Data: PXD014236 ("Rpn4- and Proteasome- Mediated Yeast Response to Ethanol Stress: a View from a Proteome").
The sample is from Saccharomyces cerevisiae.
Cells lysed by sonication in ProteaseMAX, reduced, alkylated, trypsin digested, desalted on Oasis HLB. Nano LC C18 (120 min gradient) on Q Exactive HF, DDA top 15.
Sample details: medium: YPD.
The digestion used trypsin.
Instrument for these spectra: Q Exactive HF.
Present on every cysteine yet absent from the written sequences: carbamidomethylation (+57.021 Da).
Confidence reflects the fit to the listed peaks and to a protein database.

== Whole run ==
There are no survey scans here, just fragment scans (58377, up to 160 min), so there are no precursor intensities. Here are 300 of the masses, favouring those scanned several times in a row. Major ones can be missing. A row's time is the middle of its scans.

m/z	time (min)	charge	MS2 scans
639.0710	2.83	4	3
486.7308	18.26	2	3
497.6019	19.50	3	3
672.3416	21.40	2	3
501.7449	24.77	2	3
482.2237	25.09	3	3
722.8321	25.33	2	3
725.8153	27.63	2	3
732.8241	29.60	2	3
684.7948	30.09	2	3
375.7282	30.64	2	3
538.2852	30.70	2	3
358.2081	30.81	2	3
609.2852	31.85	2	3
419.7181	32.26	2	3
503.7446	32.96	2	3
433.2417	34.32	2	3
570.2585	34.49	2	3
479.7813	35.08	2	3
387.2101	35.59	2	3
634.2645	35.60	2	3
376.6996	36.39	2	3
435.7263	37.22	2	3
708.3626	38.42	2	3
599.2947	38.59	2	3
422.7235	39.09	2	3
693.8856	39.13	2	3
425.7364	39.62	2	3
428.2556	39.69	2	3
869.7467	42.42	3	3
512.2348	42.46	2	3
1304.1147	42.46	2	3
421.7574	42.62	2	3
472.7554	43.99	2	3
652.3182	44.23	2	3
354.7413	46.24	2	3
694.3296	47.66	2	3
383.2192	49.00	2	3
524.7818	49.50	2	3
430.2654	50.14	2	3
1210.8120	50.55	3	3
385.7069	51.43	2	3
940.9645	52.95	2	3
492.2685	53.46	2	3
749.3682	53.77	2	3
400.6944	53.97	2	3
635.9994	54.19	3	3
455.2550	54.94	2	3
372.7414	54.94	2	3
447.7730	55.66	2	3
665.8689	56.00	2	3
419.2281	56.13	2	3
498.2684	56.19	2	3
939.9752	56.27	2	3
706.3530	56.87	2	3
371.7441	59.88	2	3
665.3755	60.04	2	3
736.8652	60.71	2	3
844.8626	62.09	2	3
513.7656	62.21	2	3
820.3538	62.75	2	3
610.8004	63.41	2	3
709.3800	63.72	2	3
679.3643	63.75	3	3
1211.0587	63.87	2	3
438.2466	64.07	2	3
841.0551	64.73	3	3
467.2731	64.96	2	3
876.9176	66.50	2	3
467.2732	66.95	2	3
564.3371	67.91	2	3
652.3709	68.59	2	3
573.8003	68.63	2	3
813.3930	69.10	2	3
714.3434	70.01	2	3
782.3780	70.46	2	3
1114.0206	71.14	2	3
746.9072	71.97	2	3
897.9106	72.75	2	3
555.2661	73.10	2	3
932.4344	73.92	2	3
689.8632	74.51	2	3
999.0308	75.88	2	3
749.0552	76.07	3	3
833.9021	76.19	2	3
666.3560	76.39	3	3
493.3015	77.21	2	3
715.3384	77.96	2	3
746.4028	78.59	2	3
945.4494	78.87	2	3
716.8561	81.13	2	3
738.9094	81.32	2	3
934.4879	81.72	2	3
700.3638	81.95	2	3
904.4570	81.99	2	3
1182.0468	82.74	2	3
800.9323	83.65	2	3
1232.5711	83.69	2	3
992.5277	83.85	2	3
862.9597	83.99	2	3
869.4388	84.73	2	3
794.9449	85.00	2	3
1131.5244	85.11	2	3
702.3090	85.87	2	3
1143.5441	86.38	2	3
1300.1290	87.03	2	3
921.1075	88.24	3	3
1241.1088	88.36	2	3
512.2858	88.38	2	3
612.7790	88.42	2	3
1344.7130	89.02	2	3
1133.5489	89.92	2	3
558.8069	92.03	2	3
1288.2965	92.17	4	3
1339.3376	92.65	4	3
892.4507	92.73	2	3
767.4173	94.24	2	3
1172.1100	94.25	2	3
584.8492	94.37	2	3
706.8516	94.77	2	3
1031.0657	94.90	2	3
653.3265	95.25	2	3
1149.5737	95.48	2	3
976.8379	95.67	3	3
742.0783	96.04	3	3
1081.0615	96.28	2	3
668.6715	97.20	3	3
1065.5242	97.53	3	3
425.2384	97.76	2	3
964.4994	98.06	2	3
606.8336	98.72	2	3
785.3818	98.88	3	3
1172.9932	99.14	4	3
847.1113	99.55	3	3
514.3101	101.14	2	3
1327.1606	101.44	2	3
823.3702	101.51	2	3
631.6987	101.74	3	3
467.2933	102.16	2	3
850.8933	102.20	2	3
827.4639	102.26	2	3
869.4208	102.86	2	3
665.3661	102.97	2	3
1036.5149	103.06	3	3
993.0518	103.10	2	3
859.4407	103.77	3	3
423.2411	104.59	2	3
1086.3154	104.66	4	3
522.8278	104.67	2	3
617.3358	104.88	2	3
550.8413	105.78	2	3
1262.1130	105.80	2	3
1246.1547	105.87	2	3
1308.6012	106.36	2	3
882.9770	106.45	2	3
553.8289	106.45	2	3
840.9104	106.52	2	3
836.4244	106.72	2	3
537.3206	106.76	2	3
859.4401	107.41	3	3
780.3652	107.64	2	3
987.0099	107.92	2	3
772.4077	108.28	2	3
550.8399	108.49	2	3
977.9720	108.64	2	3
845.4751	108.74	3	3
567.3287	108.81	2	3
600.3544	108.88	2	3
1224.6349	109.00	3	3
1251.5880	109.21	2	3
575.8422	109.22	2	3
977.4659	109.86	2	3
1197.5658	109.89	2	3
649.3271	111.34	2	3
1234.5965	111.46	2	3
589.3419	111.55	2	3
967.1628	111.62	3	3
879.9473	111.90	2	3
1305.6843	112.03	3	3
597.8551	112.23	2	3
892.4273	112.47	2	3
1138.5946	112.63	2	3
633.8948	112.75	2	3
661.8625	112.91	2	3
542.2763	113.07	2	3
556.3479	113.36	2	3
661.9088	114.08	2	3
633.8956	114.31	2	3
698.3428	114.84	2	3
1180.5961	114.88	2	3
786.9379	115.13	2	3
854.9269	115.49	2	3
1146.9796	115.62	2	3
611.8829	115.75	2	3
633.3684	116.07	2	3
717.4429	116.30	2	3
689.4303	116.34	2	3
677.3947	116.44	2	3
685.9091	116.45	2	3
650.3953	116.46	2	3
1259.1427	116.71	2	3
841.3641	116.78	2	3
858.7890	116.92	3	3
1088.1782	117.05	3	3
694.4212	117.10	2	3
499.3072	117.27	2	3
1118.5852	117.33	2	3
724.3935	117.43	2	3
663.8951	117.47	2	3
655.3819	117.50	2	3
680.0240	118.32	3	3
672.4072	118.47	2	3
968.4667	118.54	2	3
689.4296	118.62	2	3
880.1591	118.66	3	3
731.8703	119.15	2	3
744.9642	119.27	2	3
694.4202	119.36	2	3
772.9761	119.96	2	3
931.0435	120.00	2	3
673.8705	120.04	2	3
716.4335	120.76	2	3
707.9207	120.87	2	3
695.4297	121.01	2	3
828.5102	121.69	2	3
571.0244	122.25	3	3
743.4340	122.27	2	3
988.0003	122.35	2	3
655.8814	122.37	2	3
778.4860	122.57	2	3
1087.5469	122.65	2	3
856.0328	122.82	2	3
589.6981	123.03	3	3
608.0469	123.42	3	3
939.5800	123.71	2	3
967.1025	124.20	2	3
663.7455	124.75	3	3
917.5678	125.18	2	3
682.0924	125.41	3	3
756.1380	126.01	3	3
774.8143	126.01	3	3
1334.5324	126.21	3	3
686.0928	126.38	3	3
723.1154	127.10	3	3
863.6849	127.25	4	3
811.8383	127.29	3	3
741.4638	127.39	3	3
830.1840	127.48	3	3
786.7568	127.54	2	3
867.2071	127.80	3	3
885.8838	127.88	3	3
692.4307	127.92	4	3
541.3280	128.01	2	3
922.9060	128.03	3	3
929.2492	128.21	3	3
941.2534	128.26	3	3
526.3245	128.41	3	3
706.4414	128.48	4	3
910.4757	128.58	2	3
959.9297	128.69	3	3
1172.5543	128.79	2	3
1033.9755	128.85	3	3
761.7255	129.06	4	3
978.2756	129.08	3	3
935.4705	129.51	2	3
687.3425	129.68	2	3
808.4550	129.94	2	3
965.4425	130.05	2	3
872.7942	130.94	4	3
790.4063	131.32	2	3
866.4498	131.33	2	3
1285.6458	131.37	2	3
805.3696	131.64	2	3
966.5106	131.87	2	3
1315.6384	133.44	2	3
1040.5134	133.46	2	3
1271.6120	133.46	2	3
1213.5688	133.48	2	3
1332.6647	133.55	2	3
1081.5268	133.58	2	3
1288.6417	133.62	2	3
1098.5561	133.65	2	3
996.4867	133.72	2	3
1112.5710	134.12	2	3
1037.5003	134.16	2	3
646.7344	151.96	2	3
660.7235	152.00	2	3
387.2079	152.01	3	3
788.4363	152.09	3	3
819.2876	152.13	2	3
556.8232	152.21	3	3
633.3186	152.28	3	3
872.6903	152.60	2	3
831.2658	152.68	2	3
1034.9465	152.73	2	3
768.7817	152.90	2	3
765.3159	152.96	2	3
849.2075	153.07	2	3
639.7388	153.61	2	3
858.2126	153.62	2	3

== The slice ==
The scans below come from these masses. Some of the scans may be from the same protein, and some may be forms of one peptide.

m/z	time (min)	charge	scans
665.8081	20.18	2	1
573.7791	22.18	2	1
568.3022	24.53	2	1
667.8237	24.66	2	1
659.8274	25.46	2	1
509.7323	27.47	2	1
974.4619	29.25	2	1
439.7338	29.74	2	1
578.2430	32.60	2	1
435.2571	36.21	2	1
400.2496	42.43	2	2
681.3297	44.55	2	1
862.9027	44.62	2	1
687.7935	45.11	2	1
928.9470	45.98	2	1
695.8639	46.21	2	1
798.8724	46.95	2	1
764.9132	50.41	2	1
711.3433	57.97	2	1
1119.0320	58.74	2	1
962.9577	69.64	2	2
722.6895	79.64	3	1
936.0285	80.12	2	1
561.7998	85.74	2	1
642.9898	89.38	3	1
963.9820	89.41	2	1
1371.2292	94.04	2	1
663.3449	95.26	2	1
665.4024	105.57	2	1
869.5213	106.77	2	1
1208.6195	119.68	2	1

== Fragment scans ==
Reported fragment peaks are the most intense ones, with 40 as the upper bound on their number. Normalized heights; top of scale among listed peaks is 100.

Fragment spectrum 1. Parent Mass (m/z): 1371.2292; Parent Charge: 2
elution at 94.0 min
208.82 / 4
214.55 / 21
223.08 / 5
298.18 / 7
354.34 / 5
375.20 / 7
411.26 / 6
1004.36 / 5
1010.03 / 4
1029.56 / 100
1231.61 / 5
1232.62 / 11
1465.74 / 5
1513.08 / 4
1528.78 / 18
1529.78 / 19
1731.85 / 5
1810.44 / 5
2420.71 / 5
Peak identities: 298.18 [internal PSI], 375.20 [y3], 411.26 [b4-H2O], 1029.56 [y9], 1231.61 [y11], 1232.62 [y11 isotope], 1528.78 [y14], 1529.78 [y14 isotope]
Putative IDs:
#1 LLTTLVQNQSNPSISDPTTLLEAER via the M+1 peak (confidence 55%)

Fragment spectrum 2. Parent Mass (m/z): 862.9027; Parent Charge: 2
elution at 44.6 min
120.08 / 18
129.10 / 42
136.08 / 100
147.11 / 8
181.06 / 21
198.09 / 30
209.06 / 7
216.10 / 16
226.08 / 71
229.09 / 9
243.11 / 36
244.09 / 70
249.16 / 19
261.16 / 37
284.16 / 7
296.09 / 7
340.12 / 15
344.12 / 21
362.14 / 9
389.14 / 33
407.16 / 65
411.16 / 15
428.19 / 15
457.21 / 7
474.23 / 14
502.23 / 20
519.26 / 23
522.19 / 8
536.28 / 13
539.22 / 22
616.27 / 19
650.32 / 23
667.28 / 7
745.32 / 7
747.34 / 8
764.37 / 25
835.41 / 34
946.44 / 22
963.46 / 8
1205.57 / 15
Peak identities: 120.08 [Imm-F], 129.10 [y1-H2O], 136.08 [Imm-Y], 147.11 [y1], 216.10 [a2], 226.08 [b2-H2O], 229.09 [internal NN], 243.11 [internal NQ], 244.09 [b2], 261.16 [y2], 389.14 [b3-H2O], 407.16 [b3], 428.19 [internal QANN], 502.23 [b4-H2O], 519.26 [y4-NH3], 536.28 [y4], 616.27 [b5-H2O], 650.32 [y5], 745.32 [b6-NH3], 747.34 [y6-NH3], 764.37 [y6], 835.41 [y7], 946.44 [y8-NH3], 963.46 [y8], 1205.57 [y10]
Putative IDs:
#1 QDYLNQQANNQFNK (confidence 99%)

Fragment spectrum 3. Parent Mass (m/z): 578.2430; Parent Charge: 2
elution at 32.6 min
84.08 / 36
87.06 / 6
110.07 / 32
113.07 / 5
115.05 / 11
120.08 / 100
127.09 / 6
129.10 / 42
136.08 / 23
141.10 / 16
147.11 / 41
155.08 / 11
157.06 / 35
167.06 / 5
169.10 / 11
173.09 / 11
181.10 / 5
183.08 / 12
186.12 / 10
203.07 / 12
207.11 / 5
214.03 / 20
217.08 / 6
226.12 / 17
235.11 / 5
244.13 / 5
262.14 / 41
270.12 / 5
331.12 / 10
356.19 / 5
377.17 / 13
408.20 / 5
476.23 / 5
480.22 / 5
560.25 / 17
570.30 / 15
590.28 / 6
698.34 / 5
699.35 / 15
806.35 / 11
Peak identities: 84.08 [Imm-K-NH3], 87.06 [Imm-N], 120.08 [Imm-F], 129.10 [y1-H2O], 147.11 [y1], 203.07 [b2], 244.13 [y2-H2O], 262.14 [y2], 331.12 [internal SEN], 377.17 [y3], 476.23 [y4], 590.28 [y5], 806.35 [y7]
Putative IDs:
#1 SDFSENVDDK (confidence 99%)

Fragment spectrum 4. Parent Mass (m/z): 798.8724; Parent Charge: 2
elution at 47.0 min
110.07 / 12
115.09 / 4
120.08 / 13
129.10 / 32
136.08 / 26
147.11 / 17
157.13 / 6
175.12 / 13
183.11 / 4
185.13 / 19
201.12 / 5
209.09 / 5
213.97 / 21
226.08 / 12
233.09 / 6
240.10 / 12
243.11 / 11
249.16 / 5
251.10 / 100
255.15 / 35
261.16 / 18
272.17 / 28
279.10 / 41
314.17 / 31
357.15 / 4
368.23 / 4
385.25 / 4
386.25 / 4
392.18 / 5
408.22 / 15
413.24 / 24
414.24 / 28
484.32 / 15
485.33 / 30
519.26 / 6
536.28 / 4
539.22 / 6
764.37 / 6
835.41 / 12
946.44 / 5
Against scan 2, this peptide measures about 128.06 Da lighter. Shared peaks include that scan's y1, y2, y4, y6 and y7. Shifted by that mass: that scan's b3 to 279.10 (b2 here).
Peak identities: 120.08 [Imm-F], 129.10 [y1-H2O], 136.08 [Imm-Y], 147.11 [y1], 243.11 [internal NQ], 251.10 [a2], 261.16 [y2], 279.10 [b2], 357.15 [internal NNQ], 392.18 [b3], 408.22 [y3], 519.26 [y4-NH3], 536.28 [y4], 764.37 [y6], 835.41 [y7], 946.44 [y8-NH3]
Putative IDs:
#1 DYLNQQANNQFNK (confidence 99%)

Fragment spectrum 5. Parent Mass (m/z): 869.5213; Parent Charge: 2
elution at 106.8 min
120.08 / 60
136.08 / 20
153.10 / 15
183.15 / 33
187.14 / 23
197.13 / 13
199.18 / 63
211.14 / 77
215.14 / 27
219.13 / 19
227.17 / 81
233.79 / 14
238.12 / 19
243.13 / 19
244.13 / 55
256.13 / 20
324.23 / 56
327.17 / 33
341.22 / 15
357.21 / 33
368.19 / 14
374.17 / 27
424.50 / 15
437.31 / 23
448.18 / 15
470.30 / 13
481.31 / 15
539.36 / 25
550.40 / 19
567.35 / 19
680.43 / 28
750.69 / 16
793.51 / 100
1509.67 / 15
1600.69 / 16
Peak identities: 219.13 [y2], 238.12 [internal PSA-H2O], 244.13 [b2], 256.13 [internal PSA], 324.23 [internal PII], 327.17 [internal PSAA], 437.31 [internal PIIL], 539.36 [a5], 550.40 [internal PIILI], 567.35 [b5], 680.43 [b6], 793.51 [b7]
Putative IDs:
#1 KDPIILIPSAASSILTV (confidence 80%)

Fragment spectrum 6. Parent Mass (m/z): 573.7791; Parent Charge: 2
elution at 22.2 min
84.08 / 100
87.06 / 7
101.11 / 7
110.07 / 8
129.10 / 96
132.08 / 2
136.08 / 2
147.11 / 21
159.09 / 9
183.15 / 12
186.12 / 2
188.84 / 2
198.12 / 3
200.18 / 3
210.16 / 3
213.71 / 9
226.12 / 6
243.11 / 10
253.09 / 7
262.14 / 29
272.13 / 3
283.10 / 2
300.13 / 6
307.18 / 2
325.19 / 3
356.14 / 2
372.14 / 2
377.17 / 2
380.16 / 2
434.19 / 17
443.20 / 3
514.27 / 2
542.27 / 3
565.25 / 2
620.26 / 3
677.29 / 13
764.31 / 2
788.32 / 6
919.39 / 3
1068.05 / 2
Peak identities: 84.08 [Imm-K-NH3], 87.06 [Imm-N], 101.11 [a1], 129.10 [y1-H2O], 147.11 [y1], 159.09 [Imm-W], 200.18 [a2], 210.16 [b2-H2O], 262.14 [y2], 300.13 [internal NQG], 325.19 [b3-NH3], 377.17 [y3], 434.19 [y4], 620.26 [y5], 677.29 [y6], 788.32 [y7-NH3], 919.39 [y8]
Putative IDs:
#1 KVNQGWGDDK (confidence 99%)

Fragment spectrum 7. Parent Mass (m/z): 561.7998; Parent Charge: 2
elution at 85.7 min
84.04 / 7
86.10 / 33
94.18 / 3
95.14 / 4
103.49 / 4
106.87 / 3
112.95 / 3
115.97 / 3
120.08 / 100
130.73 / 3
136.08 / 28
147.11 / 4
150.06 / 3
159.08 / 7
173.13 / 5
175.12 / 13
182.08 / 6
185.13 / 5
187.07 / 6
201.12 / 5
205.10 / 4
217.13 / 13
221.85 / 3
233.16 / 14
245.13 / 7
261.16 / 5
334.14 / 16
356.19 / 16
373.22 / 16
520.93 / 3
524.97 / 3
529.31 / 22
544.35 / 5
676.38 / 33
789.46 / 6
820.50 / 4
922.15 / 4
Peak identities: 86.10 [Imm-L/I], 120.08 [Imm-F], 159.08 [a2], 175.12 [y1], 187.07 [b2], 205.10 [internal FG], 233.16 [internal FL-CO], 261.16 [internal FL], 334.14 [b3], 356.19 [y3-NH3], 373.22 [y3], 529.31 [y5], 676.38 [y6], 789.46 [y7]
Putative IDs:
#1 DAFLFGVPTR (confidence 99%)

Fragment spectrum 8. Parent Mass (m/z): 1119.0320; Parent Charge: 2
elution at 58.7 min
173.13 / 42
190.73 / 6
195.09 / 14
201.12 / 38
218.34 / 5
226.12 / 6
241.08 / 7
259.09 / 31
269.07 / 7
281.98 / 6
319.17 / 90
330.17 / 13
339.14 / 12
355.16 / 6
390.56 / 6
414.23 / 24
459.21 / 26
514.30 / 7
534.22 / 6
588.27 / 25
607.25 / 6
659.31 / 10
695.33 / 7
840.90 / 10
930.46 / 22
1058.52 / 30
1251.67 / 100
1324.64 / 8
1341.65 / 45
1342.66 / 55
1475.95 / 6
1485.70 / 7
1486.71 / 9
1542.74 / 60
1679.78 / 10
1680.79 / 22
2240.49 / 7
Peak identities: 173.13 [a2], 195.09 [internal HG], 201.12 [b2], 226.12 [internal AGP], 241.08 [internal EE-H2O], 259.09 [internal EE], 319.17 [y3], 330.17 [b3], 339.14 [internal HGGS], 459.21 [b4], 588.27 [y6], 659.31 [y7], 695.33 [b6], 930.46 [y10], 1058.52 [y12], 1324.64 [y14-NH3], 1341.65 [y14], 1342.66 [y14 isotope], 1485.70 [y16], 1486.71 [y16 isotope], 1542.74 [y17], 1679.78 [y18]
Putative IDs:
#1 SIEEVHGGSPWGAGTLAGPDGSR (confidence 99%)

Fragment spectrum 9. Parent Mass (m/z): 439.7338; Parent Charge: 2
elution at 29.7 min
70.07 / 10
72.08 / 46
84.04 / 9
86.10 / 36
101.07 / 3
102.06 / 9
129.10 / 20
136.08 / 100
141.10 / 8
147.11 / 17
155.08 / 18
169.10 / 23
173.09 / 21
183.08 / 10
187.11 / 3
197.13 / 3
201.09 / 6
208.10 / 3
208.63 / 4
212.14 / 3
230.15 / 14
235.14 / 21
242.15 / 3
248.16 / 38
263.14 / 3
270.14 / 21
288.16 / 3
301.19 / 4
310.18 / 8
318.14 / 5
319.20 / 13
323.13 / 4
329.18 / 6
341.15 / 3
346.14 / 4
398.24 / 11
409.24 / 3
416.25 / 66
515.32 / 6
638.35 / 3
Peak identities: 70.07 [Imm-P], 72.08 [Imm-V], 84.04 [Imm-E-H2O], 102.06 [a1], 129.10 [y1-H2O], 136.08 [Imm-Y], 141.10 [internal PA-CO], 147.11 [y1], 169.10 [internal PA], 173.09 [a2], 183.08 [b2-H2O], 197.13 [internal VP], 201.09 [b2], 208.63 [y4++], 230.15 [y2-H2O], 235.14 [internal YV-CO], 248.16 [y2], 263.14 [internal YV], 270.14 [internal PAT], 301.19 [y3-H2O], 319.20 [y3], 346.14 [b3-H2O], 398.24 [y4-H2O], 416.25 [y4], 515.32 [y5]
Putative IDs:
#1 EAYVPATK (confidence 99%)

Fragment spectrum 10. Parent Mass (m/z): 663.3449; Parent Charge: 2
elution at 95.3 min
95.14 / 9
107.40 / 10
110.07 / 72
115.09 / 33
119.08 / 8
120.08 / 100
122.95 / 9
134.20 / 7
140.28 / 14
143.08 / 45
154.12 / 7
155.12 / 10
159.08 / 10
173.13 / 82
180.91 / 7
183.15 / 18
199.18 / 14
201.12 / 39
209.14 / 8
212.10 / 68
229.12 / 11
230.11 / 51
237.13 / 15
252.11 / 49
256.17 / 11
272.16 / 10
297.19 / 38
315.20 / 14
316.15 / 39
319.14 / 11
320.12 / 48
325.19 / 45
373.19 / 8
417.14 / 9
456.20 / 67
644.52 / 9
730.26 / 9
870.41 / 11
Peak identities: 110.07 [Imm-H], 115.09 [a2], 143.08 [b2], 212.10 [b3-H2O], 230.11 [b3], 272.16 [internal ASI], 316.15 [internal LSD], 319.14 [y2], 325.19 [b4-H2O], 456.20 [y3], 870.41 [y7]
Putative IDs:
#1 AASILSDIVHNW (confidence 75%)

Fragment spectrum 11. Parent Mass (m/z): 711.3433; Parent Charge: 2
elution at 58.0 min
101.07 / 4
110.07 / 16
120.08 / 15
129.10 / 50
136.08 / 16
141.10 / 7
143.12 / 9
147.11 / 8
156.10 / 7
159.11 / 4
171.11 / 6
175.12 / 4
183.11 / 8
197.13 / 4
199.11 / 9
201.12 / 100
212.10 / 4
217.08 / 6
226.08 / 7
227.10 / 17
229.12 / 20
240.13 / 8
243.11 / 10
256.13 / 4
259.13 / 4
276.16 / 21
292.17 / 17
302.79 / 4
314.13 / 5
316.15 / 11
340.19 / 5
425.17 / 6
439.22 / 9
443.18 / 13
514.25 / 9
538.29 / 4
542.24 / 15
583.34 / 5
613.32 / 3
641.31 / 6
Peak identities: 136.08 [Imm-Y], 201.12 [a2], 229.12 [b2], 259.13 [y2-NH3], 276.16 [y2], 314.13 [internal PES], 316.15 [internal SEV], 439.22 [y3], 443.18 [internal PESE], 538.29 [y4], 542.24 [internal PESEV], 641.31 [internal PESEVV]
Putative IDs:
#1 DINPESEVVYKE (confidence 70%)

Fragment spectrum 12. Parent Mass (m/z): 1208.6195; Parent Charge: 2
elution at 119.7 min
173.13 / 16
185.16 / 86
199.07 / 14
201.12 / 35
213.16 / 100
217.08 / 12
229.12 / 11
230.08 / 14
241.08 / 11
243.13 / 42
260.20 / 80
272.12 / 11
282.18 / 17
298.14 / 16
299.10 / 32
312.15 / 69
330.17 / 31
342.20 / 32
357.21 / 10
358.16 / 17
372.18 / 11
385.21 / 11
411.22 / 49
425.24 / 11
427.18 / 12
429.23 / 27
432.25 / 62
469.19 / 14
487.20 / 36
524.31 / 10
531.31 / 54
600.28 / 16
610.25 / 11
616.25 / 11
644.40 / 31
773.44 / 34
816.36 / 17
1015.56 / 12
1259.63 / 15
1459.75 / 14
Peak identities: 173.13 [internal SI-CO], 185.16 [a2], 199.07 [internal ES-H2O], 201.12 [internal SI], 213.16 [b2], 217.08 [internal ES], 229.12 [internal DL], 230.08 [internal ND], 243.13 [internal LE], 260.20 [y2], 272.12 [internal VGD], 312.15 [internal LES-H2O], 330.17 [internal LES], 342.20 [b3], 357.21 [y3-H2O], 358.16 [internal LED], 372.18 [internal LEE], 385.21 [internal IVGD], 411.22 [b4-H2O], 429.23 [b4], 432.25 [y4], 487.20 [internal EDLE], 524.31 [b5-H2O], 531.31 [y5], 644.40 [y6], 773.44 [y7], 1015.56 [y9], 1259.63 [y11], 1459.75 [y13]
Putative IDs:
#1 VLESINDSVSLEDLEEIVGDIK (confidence 99%)

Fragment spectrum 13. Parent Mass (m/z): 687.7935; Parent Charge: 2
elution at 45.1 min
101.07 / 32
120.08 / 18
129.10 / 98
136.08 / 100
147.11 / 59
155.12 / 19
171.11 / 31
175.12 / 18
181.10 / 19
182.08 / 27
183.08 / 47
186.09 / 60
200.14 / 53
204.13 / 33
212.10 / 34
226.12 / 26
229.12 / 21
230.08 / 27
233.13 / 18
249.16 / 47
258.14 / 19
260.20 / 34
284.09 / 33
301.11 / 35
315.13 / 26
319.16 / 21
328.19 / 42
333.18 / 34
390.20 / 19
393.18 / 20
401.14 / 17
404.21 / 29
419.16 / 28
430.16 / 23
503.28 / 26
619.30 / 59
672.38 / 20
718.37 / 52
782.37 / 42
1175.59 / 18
Peak identities: 129.10 [y1-H2O], 136.08 [Imm-Y], 147.11 [y1], 183.08 [b2-H2O], 258.14 [y2-H2O], 301.11 [internal AND], 315.13 [b3], 333.18 [y3], 404.21 [y4], 430.16 [b4], 619.30 [y7], 782.37 [y8]
Putative IDs:
#1 [+42.0106]-SANDYYGGTAGEK (confidence 99%)

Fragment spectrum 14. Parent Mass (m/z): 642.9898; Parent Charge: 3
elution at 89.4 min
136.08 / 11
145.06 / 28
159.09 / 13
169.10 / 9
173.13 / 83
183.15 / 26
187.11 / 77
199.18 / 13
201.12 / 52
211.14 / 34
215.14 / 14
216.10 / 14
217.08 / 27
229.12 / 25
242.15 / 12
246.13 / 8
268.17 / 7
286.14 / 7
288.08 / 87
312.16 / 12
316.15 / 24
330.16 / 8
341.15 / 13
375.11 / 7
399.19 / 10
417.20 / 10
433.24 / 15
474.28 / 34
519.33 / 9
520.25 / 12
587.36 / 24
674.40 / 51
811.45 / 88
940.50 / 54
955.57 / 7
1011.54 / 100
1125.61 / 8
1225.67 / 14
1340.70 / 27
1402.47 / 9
Peak identities: 145.06 [a2], 159.09 [Imm-W], 169.10 [internal VS-H2O], 173.13 [internal SL-CO], 187.11 [internal VS], 201.12 [internal SL], 215.14 [internal TL], 217.08 [internal DT], 229.12 [internal LD], 288.08 [b3], 312.16 [internal LDT-H2O], 316.15 [internal SLD], 330.16 [internal LDT], 417.20 [internal SLDT], 474.28 [y3], 587.36 [y4], 674.40 [y5], 811.45 [y6], 940.50 [y7], 1011.54 [y8], 1225.67 [y10], 1340.70 [y11]
Putative IDs:
#1 GDDVSLDTLAEHSIWLR (confidence 99%)

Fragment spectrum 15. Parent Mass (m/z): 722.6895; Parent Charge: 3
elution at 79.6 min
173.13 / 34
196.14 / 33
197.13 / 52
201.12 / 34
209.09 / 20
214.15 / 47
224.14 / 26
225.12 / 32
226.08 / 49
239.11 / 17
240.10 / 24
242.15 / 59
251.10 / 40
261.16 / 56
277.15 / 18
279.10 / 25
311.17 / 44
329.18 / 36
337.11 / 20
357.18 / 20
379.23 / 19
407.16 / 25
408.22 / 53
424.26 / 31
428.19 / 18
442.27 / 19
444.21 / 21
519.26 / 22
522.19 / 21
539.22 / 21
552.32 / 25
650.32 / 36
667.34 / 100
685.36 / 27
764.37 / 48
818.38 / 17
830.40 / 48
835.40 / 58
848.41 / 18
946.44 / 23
Against scan 2, this peptide measures about 441.26 Da heavier. Shared peaks include scan 2's y2, y5, y6 and y7. Shifted by that mass: that scan's b2 to 685.36 (b6 here), b3 to 848.41 (b7 here).
Peak identities: 173.13 [internal LS-CO], 201.12 [internal LS], 214.15 [a2], 224.14 [b2-H2O], 225.12 [b2-NH3], 242.15 [b2], 251.10 [internal DY-CO], 261.16 [y2], 277.15 [internal YL], 279.10 [internal DY], 311.17 [b3-H2O], 329.18 [b3], 357.18 [internal LQD], 407.16 [internal QDY], 408.22 [y3], 424.26 [b4-H2O], 428.19 [internal QANN], 442.27 [b4], 444.21 [internal SLQD], 519.26 [y4-NH3], 552.32 [b5-H2O], 650.32 [y5], 667.34 [b6-H2O], 685.36 [b6], 764.37 [y6], 818.38 [y7-NH3], 830.40 [b7-H2O], 835.40 [y7], 848.41 [b7], 946.44 [y8-NH3]
Putative IDs:
#1 QLSLQDYLNQQANNQFNK (confidence 99%)

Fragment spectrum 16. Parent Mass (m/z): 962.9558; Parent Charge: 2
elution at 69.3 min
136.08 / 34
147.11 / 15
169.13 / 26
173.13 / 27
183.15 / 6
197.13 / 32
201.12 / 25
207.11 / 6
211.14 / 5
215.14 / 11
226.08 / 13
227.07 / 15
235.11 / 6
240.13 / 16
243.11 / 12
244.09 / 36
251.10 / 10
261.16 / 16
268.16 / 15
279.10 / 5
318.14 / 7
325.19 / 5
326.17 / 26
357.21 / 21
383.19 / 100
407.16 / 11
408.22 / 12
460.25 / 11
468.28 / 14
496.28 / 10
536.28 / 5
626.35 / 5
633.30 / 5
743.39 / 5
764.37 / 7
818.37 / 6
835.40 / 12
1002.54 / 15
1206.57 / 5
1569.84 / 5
Compared with scan 2, this peptide measures about 200.11 Da heavier. Recurring here: scan 2's y1, y2, y4, y6 and y7.
Peak identities: 136.08 [Imm-Y], 147.11 [y1], 173.13 [a2], 201.12 [b2], 261.16 [y2], 407.16 [internal QDY], 408.22 [y3], 536.28 [y4], 633.30 [y5-NH3], 764.37 [y6], 818.37 [y7-NH3], 835.40 [y7]
Putative IDs:
#1 SLQDYLNQQANNQFNK (confidence 90%)

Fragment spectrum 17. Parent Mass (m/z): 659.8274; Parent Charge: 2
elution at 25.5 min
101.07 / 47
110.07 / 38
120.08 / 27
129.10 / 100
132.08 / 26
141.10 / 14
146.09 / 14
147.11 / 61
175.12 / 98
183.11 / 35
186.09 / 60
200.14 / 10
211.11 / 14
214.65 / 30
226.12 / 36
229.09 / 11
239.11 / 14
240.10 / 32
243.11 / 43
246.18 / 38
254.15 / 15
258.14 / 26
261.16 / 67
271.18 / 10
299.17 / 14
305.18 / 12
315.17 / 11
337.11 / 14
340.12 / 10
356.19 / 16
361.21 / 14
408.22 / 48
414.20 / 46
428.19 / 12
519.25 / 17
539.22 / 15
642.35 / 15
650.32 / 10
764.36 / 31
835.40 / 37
Relative to scan 4, the neutral mass is about 278.09 Da lighter. Shared peaks include that scan's y1, y2, y3, y6 and y7.
Peak identities: 101.07 [Imm-Q], 120.08 [Imm-F], 129.10 [y1-H2O], 147.11 [y1], 200.14 [a2], 211.11 [b2-NH3], 261.16 [y2], 356.19 [b3], 408.22 [y3], 428.19 [internal QANN], 519.25 [y4-NH3], 650.32 [y5], 764.36 [y6], 835.40 [y7]
Putative IDs:
#1 LNQQANNQFNK (confidence 99%)

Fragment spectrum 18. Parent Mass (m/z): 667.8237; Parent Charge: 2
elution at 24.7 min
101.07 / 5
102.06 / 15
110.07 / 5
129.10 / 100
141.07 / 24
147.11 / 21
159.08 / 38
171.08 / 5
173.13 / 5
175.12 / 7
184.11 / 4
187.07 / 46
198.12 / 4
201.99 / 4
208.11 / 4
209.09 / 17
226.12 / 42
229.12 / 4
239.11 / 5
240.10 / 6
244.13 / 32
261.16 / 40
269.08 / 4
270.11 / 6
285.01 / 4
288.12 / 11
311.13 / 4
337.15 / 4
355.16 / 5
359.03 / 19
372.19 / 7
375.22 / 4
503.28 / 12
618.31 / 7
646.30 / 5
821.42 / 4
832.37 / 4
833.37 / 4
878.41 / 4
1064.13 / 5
Peak identities: 102.06 [Imm-E], 129.10 [y1-H2O], 147.11 [y1], 159.08 [a2], 187.07 [b2], 229.12 [internal DI], 244.13 [y2-NH3], 261.16 [y2], 270.11 [b3-H2O], 288.12 [b3], 372.19 [y3-H2O], 503.28 [y4], 618.31 [y5], 832.37 [b8]
Putative IDs:
#1 GETSDKVDIENK (confidence 99%)

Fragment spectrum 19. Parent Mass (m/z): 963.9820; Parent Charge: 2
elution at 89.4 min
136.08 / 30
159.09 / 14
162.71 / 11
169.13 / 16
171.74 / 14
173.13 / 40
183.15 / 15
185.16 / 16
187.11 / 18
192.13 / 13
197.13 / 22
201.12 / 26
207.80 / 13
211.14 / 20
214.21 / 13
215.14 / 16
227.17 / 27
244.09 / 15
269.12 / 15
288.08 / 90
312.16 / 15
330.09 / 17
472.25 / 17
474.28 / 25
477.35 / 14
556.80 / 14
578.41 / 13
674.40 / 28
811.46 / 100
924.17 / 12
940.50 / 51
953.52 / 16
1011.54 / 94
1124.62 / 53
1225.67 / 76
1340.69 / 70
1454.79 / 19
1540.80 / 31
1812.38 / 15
The same neutral mass as scan 14, at another charge and at about the same time. Shared peaks include that scan's b3, y3, y5, y6, y7, y8, y10 and y11.
Peak identities: 159.09 [Imm-W], 173.13 [internal SL-CO], 187.11 [internal VS], 197.13 [internal TL-H2O], 201.12 [internal SL], 215.14 [internal TL], 288.08 [b3], 474.28 [y3], 674.40 [y5], 811.46 [y6], 940.50 [y7], 1011.54 [y8], 1124.62 [y9], 1225.67 [y10], 1340.69 [y11], 1540.80 [y13]
Putative IDs:
#1 GDDVSLDTLAEHSIWLR (confidence 99%)

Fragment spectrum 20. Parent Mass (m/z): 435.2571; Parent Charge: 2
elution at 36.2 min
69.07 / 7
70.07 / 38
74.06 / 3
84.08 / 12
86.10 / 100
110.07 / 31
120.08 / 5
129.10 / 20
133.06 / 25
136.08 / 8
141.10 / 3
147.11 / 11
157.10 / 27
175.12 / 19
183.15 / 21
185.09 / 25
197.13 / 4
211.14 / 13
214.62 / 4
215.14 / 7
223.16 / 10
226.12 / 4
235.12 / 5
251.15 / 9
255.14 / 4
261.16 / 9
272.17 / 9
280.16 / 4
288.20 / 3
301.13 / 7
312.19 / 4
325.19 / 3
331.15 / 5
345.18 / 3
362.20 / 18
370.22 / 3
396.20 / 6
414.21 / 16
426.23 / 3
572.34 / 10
Peak identities: 70.07 [Imm-P], 74.06 [Imm-T], 84.08 [Imm-K-NH3], 86.10 [Imm-L/I], 129.10 [y1-H2O], 147.11 [y1], 157.10 [a2], 183.15 [internal PI-CO], 185.09 [b2], 197.13 [internal IT-H2O], 211.14 [internal PI], 215.14 [internal IT], 261.16 [y2], 280.16 [b3-H2O], 312.19 [internal PIT], 345.18 [y3-NH3], 362.20 [y3], 426.23 [internal PITN], 572.34 [y5]
Putative IDs:
#1 SPIPITNK (confidence 99%)

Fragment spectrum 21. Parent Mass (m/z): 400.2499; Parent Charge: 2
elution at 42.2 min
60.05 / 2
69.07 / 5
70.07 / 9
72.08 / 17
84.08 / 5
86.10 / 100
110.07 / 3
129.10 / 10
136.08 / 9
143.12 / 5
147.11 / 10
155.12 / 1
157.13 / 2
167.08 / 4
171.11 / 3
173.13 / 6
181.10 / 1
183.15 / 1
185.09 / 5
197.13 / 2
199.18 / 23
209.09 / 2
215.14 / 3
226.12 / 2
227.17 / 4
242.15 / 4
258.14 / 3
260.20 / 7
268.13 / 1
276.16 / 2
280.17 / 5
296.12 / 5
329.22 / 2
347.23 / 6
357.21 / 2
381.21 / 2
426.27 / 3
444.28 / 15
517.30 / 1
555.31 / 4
Peak identities: 60.05 [Imm-S], 70.07 [Imm-P], 84.08 [Imm-K-NH3], 86.10 [Imm-L/I], 129.10 [y1-H2O], 147.11 [y1], 167.08 [internal PS-H2O], 185.09 [internal PS], 199.18 [internal LL-CO], 215.14 [a2], 227.17 [internal LL], 260.20 [y2], 329.22 [y3-H2O], 347.23 [y3], 426.27 [y4-H2O], 444.28 [y4]
Putative IDs:
#1 ELLPSIK (confidence 70%)

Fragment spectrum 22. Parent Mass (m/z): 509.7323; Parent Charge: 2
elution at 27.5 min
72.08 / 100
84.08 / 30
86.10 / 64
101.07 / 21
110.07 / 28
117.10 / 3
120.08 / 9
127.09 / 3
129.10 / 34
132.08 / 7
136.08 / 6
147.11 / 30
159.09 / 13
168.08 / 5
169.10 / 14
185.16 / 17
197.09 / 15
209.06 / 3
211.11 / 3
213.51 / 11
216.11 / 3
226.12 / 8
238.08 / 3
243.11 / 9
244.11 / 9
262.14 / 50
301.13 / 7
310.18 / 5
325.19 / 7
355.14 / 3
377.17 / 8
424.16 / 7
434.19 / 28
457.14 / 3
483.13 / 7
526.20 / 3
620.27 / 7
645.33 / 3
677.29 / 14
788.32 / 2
Relative to scan 6, the neutral mass is about 128.09 Da lighter. Shared peaks include scan 6's y1, y2, y3, y4, y5 and y6.
Peak identities: 72.08 [Imm-V], 84.08 [Imm-K-NH3], 101.07 [Imm-Q], 129.10 [y1-H2O], 147.11 [y1], 159.09 [Imm-W], 197.09 [b2-NH3], 216.11 [internal GW-CO], 243.11 [internal NQ], 244.11 [internal GW], 262.14 [y2], 301.13 [internal GWG], 377.17 [y3], 434.19 [y4], 620.27 [y5], 677.29 [y6], 788.32 [y7-NH3]
Putative IDs:
#1 VNQGWGDDK (confidence 99%)

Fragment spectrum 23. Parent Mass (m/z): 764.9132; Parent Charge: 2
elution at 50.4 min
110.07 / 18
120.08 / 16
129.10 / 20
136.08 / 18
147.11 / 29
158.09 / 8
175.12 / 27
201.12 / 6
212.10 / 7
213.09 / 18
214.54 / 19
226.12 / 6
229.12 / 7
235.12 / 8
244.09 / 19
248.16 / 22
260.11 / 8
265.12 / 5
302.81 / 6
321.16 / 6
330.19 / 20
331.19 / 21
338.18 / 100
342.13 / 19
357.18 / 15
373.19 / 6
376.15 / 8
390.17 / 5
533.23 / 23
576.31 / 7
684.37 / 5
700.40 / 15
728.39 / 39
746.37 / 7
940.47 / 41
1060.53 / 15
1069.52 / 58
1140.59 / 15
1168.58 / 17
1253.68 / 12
Peak identities: 129.10 [y1-H2O], 147.11 [y1], 248.16 [y2], 342.13 [internal PDE], 700.40 [a6], 728.39 [b6], 940.47 [b8], 1069.52 [b9], 1140.59 [a10], 1168.58 [b10]
Putative IDs:
#1 RVEETLPDEVLTK (confidence 99%)

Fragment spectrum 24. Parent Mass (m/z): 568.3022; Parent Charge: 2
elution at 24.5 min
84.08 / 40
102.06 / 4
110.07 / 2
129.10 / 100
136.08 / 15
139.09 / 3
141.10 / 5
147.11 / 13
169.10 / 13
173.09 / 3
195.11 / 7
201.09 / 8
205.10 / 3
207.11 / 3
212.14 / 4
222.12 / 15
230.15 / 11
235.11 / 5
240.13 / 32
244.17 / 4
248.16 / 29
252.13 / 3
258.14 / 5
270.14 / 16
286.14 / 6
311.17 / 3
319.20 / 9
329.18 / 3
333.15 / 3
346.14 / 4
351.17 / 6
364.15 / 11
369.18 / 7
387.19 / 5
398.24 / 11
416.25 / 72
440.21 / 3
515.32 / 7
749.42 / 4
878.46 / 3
Against scan 9, the neutral mass is about 257.14 Da heavier. Shared peaks include scan 9's y1, y2, y3, y4 and y5.
Peak identities: 84.08 [Imm-K-NH3], 102.06 [a1], 129.10 [y1-H2O], 136.08 [Imm-Y], 141.10 [internal PA-CO], 147.11 [y1], 169.10 [internal PA], 173.09 [internal AT], 201.09 [internal EA], 207.11 [internal AY-CO], 230.15 [a2], 235.11 [internal AY], 240.13 [b2-H2O], 248.16 [y2], 252.13 [internal PAT-H2O], 258.14 [b2], 270.14 [internal PAT], 311.17 [internal KEA-H2O], 319.20 [y3], 329.18 [internal KEA], 346.14 [internal EAY-H2O], 364.15 [internal EAY], 369.18 [b3-H2O], 387.19 [b3], 398.24 [y4-H2O], 416.25 [y4], 440.21 [b4-H2O], 515.32 [y5], 749.42 [y7], 878.46 [y8]
Putative IDs:
#1 EKEAYVPATK (confidence 99%)

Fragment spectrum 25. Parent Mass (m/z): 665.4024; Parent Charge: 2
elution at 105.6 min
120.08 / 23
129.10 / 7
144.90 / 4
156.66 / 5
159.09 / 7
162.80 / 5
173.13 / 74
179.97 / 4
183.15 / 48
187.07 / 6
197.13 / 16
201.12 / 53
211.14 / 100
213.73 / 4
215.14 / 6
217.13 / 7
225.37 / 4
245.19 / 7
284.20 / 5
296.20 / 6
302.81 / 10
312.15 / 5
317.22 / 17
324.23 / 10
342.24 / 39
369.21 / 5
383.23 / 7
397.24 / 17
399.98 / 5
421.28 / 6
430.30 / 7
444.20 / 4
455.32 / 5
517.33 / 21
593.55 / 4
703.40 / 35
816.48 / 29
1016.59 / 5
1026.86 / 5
Peak identities: 129.10 [y1-H2O], 173.13 [a2], 187.07 [internal GE], 197.13 [internal IT-H2O], 201.12 [b2], 215.14 [internal IT], 284.20 [internal LGL], 296.20 [b3-H2O], 317.22 [y3], 397.24 [b4-H2O], 430.30 [y4], 517.33 [y5], 703.40 [y7], 816.48 [y8], 1016.59 [y10]
Putative IDs:
#1 SLITVIGESLGLK (confidence 99%)

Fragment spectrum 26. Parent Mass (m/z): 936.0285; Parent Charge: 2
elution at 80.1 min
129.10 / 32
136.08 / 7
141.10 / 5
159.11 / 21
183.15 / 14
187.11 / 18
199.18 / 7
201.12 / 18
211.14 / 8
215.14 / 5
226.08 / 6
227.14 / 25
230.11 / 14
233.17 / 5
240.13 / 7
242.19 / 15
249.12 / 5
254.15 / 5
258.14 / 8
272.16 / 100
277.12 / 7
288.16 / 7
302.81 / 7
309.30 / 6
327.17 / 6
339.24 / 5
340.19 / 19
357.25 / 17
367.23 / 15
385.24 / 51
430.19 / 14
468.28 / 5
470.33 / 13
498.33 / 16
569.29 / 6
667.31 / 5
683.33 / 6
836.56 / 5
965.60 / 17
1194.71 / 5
Peak identities: 159.11 [internal SV-CO], 183.15 [internal PL-CO], 187.11 [internal SV], 201.12 [y2-H2O], 211.14 [internal PL], 230.11 [internal TQ], 240.13 [internal SGL-H2O], 242.19 [internal LK], 254.15 [b3-H2O], 258.14 [internal SGL], 272.16 [b3], 288.16 [y3-H2O], 339.24 [internal LKP], 340.19 [internal PLE], 357.25 [a4], 367.23 [b4-H2O], 385.24 [b4], 468.28 [internal KPLE], 470.33 [a5], 498.33 [b5], 569.29 [internal PLETQ], 683.33 [internal PLETQN], 836.56 [b8], 965.60 [b9], 1194.71 [b11]
Putative IDs:
#1 SALLLKPLETQNSGLSVT (confidence 90%)

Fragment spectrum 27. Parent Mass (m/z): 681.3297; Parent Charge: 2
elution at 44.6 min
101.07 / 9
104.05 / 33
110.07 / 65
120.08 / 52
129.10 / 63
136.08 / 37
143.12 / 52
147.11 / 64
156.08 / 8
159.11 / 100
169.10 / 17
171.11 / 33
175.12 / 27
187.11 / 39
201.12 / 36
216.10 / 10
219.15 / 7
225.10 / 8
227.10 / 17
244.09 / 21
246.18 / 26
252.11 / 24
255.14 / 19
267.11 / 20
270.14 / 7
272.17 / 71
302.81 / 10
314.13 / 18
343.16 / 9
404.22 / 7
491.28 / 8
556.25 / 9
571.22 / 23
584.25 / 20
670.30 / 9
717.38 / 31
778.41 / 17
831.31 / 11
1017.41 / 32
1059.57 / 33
Peak identities: 104.05 [Imm-M], 110.07 [Imm-H], 120.08 [Imm-F], 129.10 [y1-H2O], 147.11 [y1], 159.11 [a2], 169.10 [b2-H2O], 187.11 [b2], 246.18 [y2], 252.11 [internal HN], 267.11 [internal EH], 556.25 [a5], 584.25 [b5], 778.41 [y7], 1017.41 [b9]
Putative IDs:
#1 SVMEHNFGDVVK (confidence 75%)

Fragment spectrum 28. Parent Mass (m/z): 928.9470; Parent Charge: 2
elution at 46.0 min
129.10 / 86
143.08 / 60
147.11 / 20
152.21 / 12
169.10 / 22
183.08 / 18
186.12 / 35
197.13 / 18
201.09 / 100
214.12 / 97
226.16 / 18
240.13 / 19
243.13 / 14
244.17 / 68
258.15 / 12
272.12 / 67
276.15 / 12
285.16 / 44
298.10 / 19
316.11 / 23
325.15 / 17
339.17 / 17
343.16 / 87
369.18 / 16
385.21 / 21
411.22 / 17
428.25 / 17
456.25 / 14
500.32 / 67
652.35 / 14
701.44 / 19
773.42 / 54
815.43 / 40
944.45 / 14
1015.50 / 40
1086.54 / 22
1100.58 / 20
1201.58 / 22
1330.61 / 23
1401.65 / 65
Peak identities: 129.10 [y1-H2O], 143.08 [b2], 147.11 [y1], 183.08 [internal AE-H2O], 186.12 [a3], 201.09 [internal AE], 214.12 [b3], 226.16 [y2-H2O], 243.13 [internal EI], 244.17 [y2], 272.12 [internal AAE], 298.10 [internal AED-H2O], 316.11 [internal AED], 325.15 [b4-H2O], 343.16 [b4], 385.21 [internal AAEI], 428.25 [a5], 456.25 [b5], 500.32 [y5], 815.43 [y8], 1015.50 [y10], 1086.54 [y11], 1201.58 [y12], 1330.61 [y13], 1401.65 [y14]
Putative IDs:
#1 AAAEIAEDAAEAEDAGKPK (confidence 99%)

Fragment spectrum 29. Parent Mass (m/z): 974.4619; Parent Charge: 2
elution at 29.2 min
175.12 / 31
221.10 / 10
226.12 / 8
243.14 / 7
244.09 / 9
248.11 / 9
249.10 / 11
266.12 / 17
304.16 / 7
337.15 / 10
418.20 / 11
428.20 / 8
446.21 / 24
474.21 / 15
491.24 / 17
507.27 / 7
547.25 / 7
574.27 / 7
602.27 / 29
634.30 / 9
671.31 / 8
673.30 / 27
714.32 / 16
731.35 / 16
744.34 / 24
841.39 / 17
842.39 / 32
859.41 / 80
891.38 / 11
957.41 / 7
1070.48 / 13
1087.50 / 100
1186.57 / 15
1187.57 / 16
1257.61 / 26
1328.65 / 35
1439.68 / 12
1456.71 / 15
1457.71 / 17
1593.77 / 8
Peak identities: 175.12 [y1], 226.12 [internal PQ], 244.09 [internal EN], 266.12 [internal QH], 304.16 [y2], 337.15 [b3-H2O], 418.20 [y3], 474.21 [b4-H2O], 491.24 [internal PQHQ], 547.25 [y4], 602.27 [b5-H2O], 673.30 [b6-H2O], 744.34 [b7-H2O], 891.38 [y7], 1070.48 [y9-NH3], 1087.50 [y9], 1186.57 [y10], 1187.57 [y10 isotope], 1257.61 [y11], 1328.65 [y12], 1439.68 [y13-NH3], 1456.71 [y13], 1457.71 [y13 isotope], 1593.77 [y14]
Putative IDs:
#1 EPQHQAAVPVSQEENER (confidence 99%)

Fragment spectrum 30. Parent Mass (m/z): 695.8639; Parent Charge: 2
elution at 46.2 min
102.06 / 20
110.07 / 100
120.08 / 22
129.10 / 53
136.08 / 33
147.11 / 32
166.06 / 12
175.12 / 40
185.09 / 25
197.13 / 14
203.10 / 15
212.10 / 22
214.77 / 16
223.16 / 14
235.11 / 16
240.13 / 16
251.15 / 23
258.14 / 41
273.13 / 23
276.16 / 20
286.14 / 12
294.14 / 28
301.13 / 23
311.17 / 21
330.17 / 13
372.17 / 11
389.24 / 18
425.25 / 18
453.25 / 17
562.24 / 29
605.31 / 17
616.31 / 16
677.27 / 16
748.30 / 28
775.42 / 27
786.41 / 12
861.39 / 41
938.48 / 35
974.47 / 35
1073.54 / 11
Peak identities: 102.06 [Imm-E], 110.07 [Imm-H], 129.10 [y1-H2O], 136.08 [Imm-Y], 147.11 [y1], 185.09 [b2-H2O], 203.10 [b2], 223.16 [internal LH-CO], 235.11 [internal YA], 251.15 [internal LH], 258.14 [y2-H2O], 273.13 [internal HY-CO], 276.16 [y2], 301.13 [internal HY], 330.17 [internal SEL], 372.17 [internal HYA], 389.24 [y3], 425.25 [a4], 453.25 [b4], 605.31 [y5], 616.31 [b5], 775.42 [y7], 786.41 [b7], 938.48 [y8]
Putative IDs:
#1 TTLHYAVSELEK (confidence 99%)

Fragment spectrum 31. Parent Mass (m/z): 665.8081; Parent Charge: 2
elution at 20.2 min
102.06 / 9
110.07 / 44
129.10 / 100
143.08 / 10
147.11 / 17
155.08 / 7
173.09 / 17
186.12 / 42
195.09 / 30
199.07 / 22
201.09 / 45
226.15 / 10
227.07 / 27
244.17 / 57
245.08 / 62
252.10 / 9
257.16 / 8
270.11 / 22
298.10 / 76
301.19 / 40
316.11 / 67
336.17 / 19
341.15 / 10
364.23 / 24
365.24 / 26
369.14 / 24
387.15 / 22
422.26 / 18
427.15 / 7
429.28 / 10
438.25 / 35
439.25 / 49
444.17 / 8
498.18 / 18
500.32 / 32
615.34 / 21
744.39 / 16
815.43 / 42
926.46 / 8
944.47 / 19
Relative to scan 28, this peptide measures about 526.28 Da lighter. Recurring here: scan 28's y1, y2, y5 and y8.
Peak identities: 102.06 [a1], 129.10 [y1-H2O], 143.08 [internal AA], 147.11 [y1], 173.09 [internal AE-CO], 186.12 [internal GK], 201.09 [internal AE], 226.15 [y2-H2O], 227.07 [b2-H2O], 244.17 [y2], 245.08 [b2], 257.16 [internal AGK], 298.10 [b3-H2O], 316.11 [b3], 369.14 [b4-H2O], 387.15 [b4], 429.28 [y4], 498.18 [b5-H2O], 500.32 [y5], 615.34 [y6], 744.39 [y7], 815.43 [y8], 926.46 [y9-H2O], 944.47 [y9]
Putative IDs:
#1 EDAAEAEDAGKPK (confidence 99%)

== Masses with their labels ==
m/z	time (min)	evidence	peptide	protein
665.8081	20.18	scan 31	EDAAEAEDAGKPK	STM1
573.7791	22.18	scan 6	KVNQGWGDDK	STM1
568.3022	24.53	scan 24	EKEAYVPATK	STM1
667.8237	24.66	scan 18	GETSDKVDIENK	CDC73
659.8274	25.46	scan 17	LNQQANNQFNK	STM1
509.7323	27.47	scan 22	VNQGWGDDK	STM1
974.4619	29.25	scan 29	EPQHQAAVPVSQEENER	VTC2
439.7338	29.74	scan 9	EAYVPATK	STM1
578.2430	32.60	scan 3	SDFSENVDDK	GLN4
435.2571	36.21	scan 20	SPIPITNK	BLM10
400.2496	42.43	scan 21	ELLPSIK (uncertain)	-
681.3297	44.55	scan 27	SVMEHNFGDVVK (uncertain)	GLN4, if the peptide is right
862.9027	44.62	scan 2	QDYLNQQANNQFNK	STM1
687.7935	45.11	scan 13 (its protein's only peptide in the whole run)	[+42.0106]-SANDYYGGTAGEK	CPP1 (rests on one peptide)
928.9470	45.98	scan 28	AAAEIAEDAAEAEDAGKPK	STM1
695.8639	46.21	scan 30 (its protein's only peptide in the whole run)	TTLHYAVSELEK	XPT1 (rests on one peptide)
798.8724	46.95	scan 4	DYLNQQANNQFNK	STM1
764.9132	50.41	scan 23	RVEETLPDEVLTK	YCP4
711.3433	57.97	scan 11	DINPESEVVYKE (uncertain)	GLN4, if the peptide is right
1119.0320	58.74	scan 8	SIEEVHGGSPWGAGTLAGPDGSR	YCP4
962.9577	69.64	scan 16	SLQDYLNQQANNQFNK	STM1
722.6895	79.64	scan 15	QLSLQDYLNQQANNQFNK	STM1
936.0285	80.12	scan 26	SALLLKPLETQNSGLSVT	UBX7
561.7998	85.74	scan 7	DAFLFGVPTR	YCP4
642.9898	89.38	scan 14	GDDVSLDTLAEHSIWLR	UBX7
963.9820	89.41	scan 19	GDDVSLDTLAEHSIWLR	UBX7
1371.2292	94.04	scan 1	LLTTLVQNQSNPSISDPTTLLEAER via the M+1 peak (uncertain)	BLM10, if the peptide is right
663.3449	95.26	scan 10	AASILSDIVHNW (uncertain)	BLM10, if the peptide is right
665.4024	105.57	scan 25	SLITVIGESLGLK	SSH1
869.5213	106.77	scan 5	KDPIILIPSAASSILTV (uncertain)	CDC73, if the peptide is right
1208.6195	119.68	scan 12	VLESINDSVSLEDLEEIVGDIK	CEG1

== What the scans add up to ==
- Scans 2, 4, 6, 9, 15, 16, 17, 22, 24, 28 and 31: 11 peptides of Suppressor protein STM1 (STM1, P39015). These scans cover residues 105-114, 127-145, 148-165 and 183-192 of its 273 residues.
- Scans 7, 8 and 23: 3 peptides of Flavoprotein-like protein YCP4 (YCP4, P25349). These scans cover residues 37-49, 71-80 and 154-176 of its 247 residues.
- Scans 14, 19 and 26: 2 peptides of UBX domain-containing protein 7 (UBX7, P38349). These scans cover residues 42-58 and 286-303 of its 436 residues.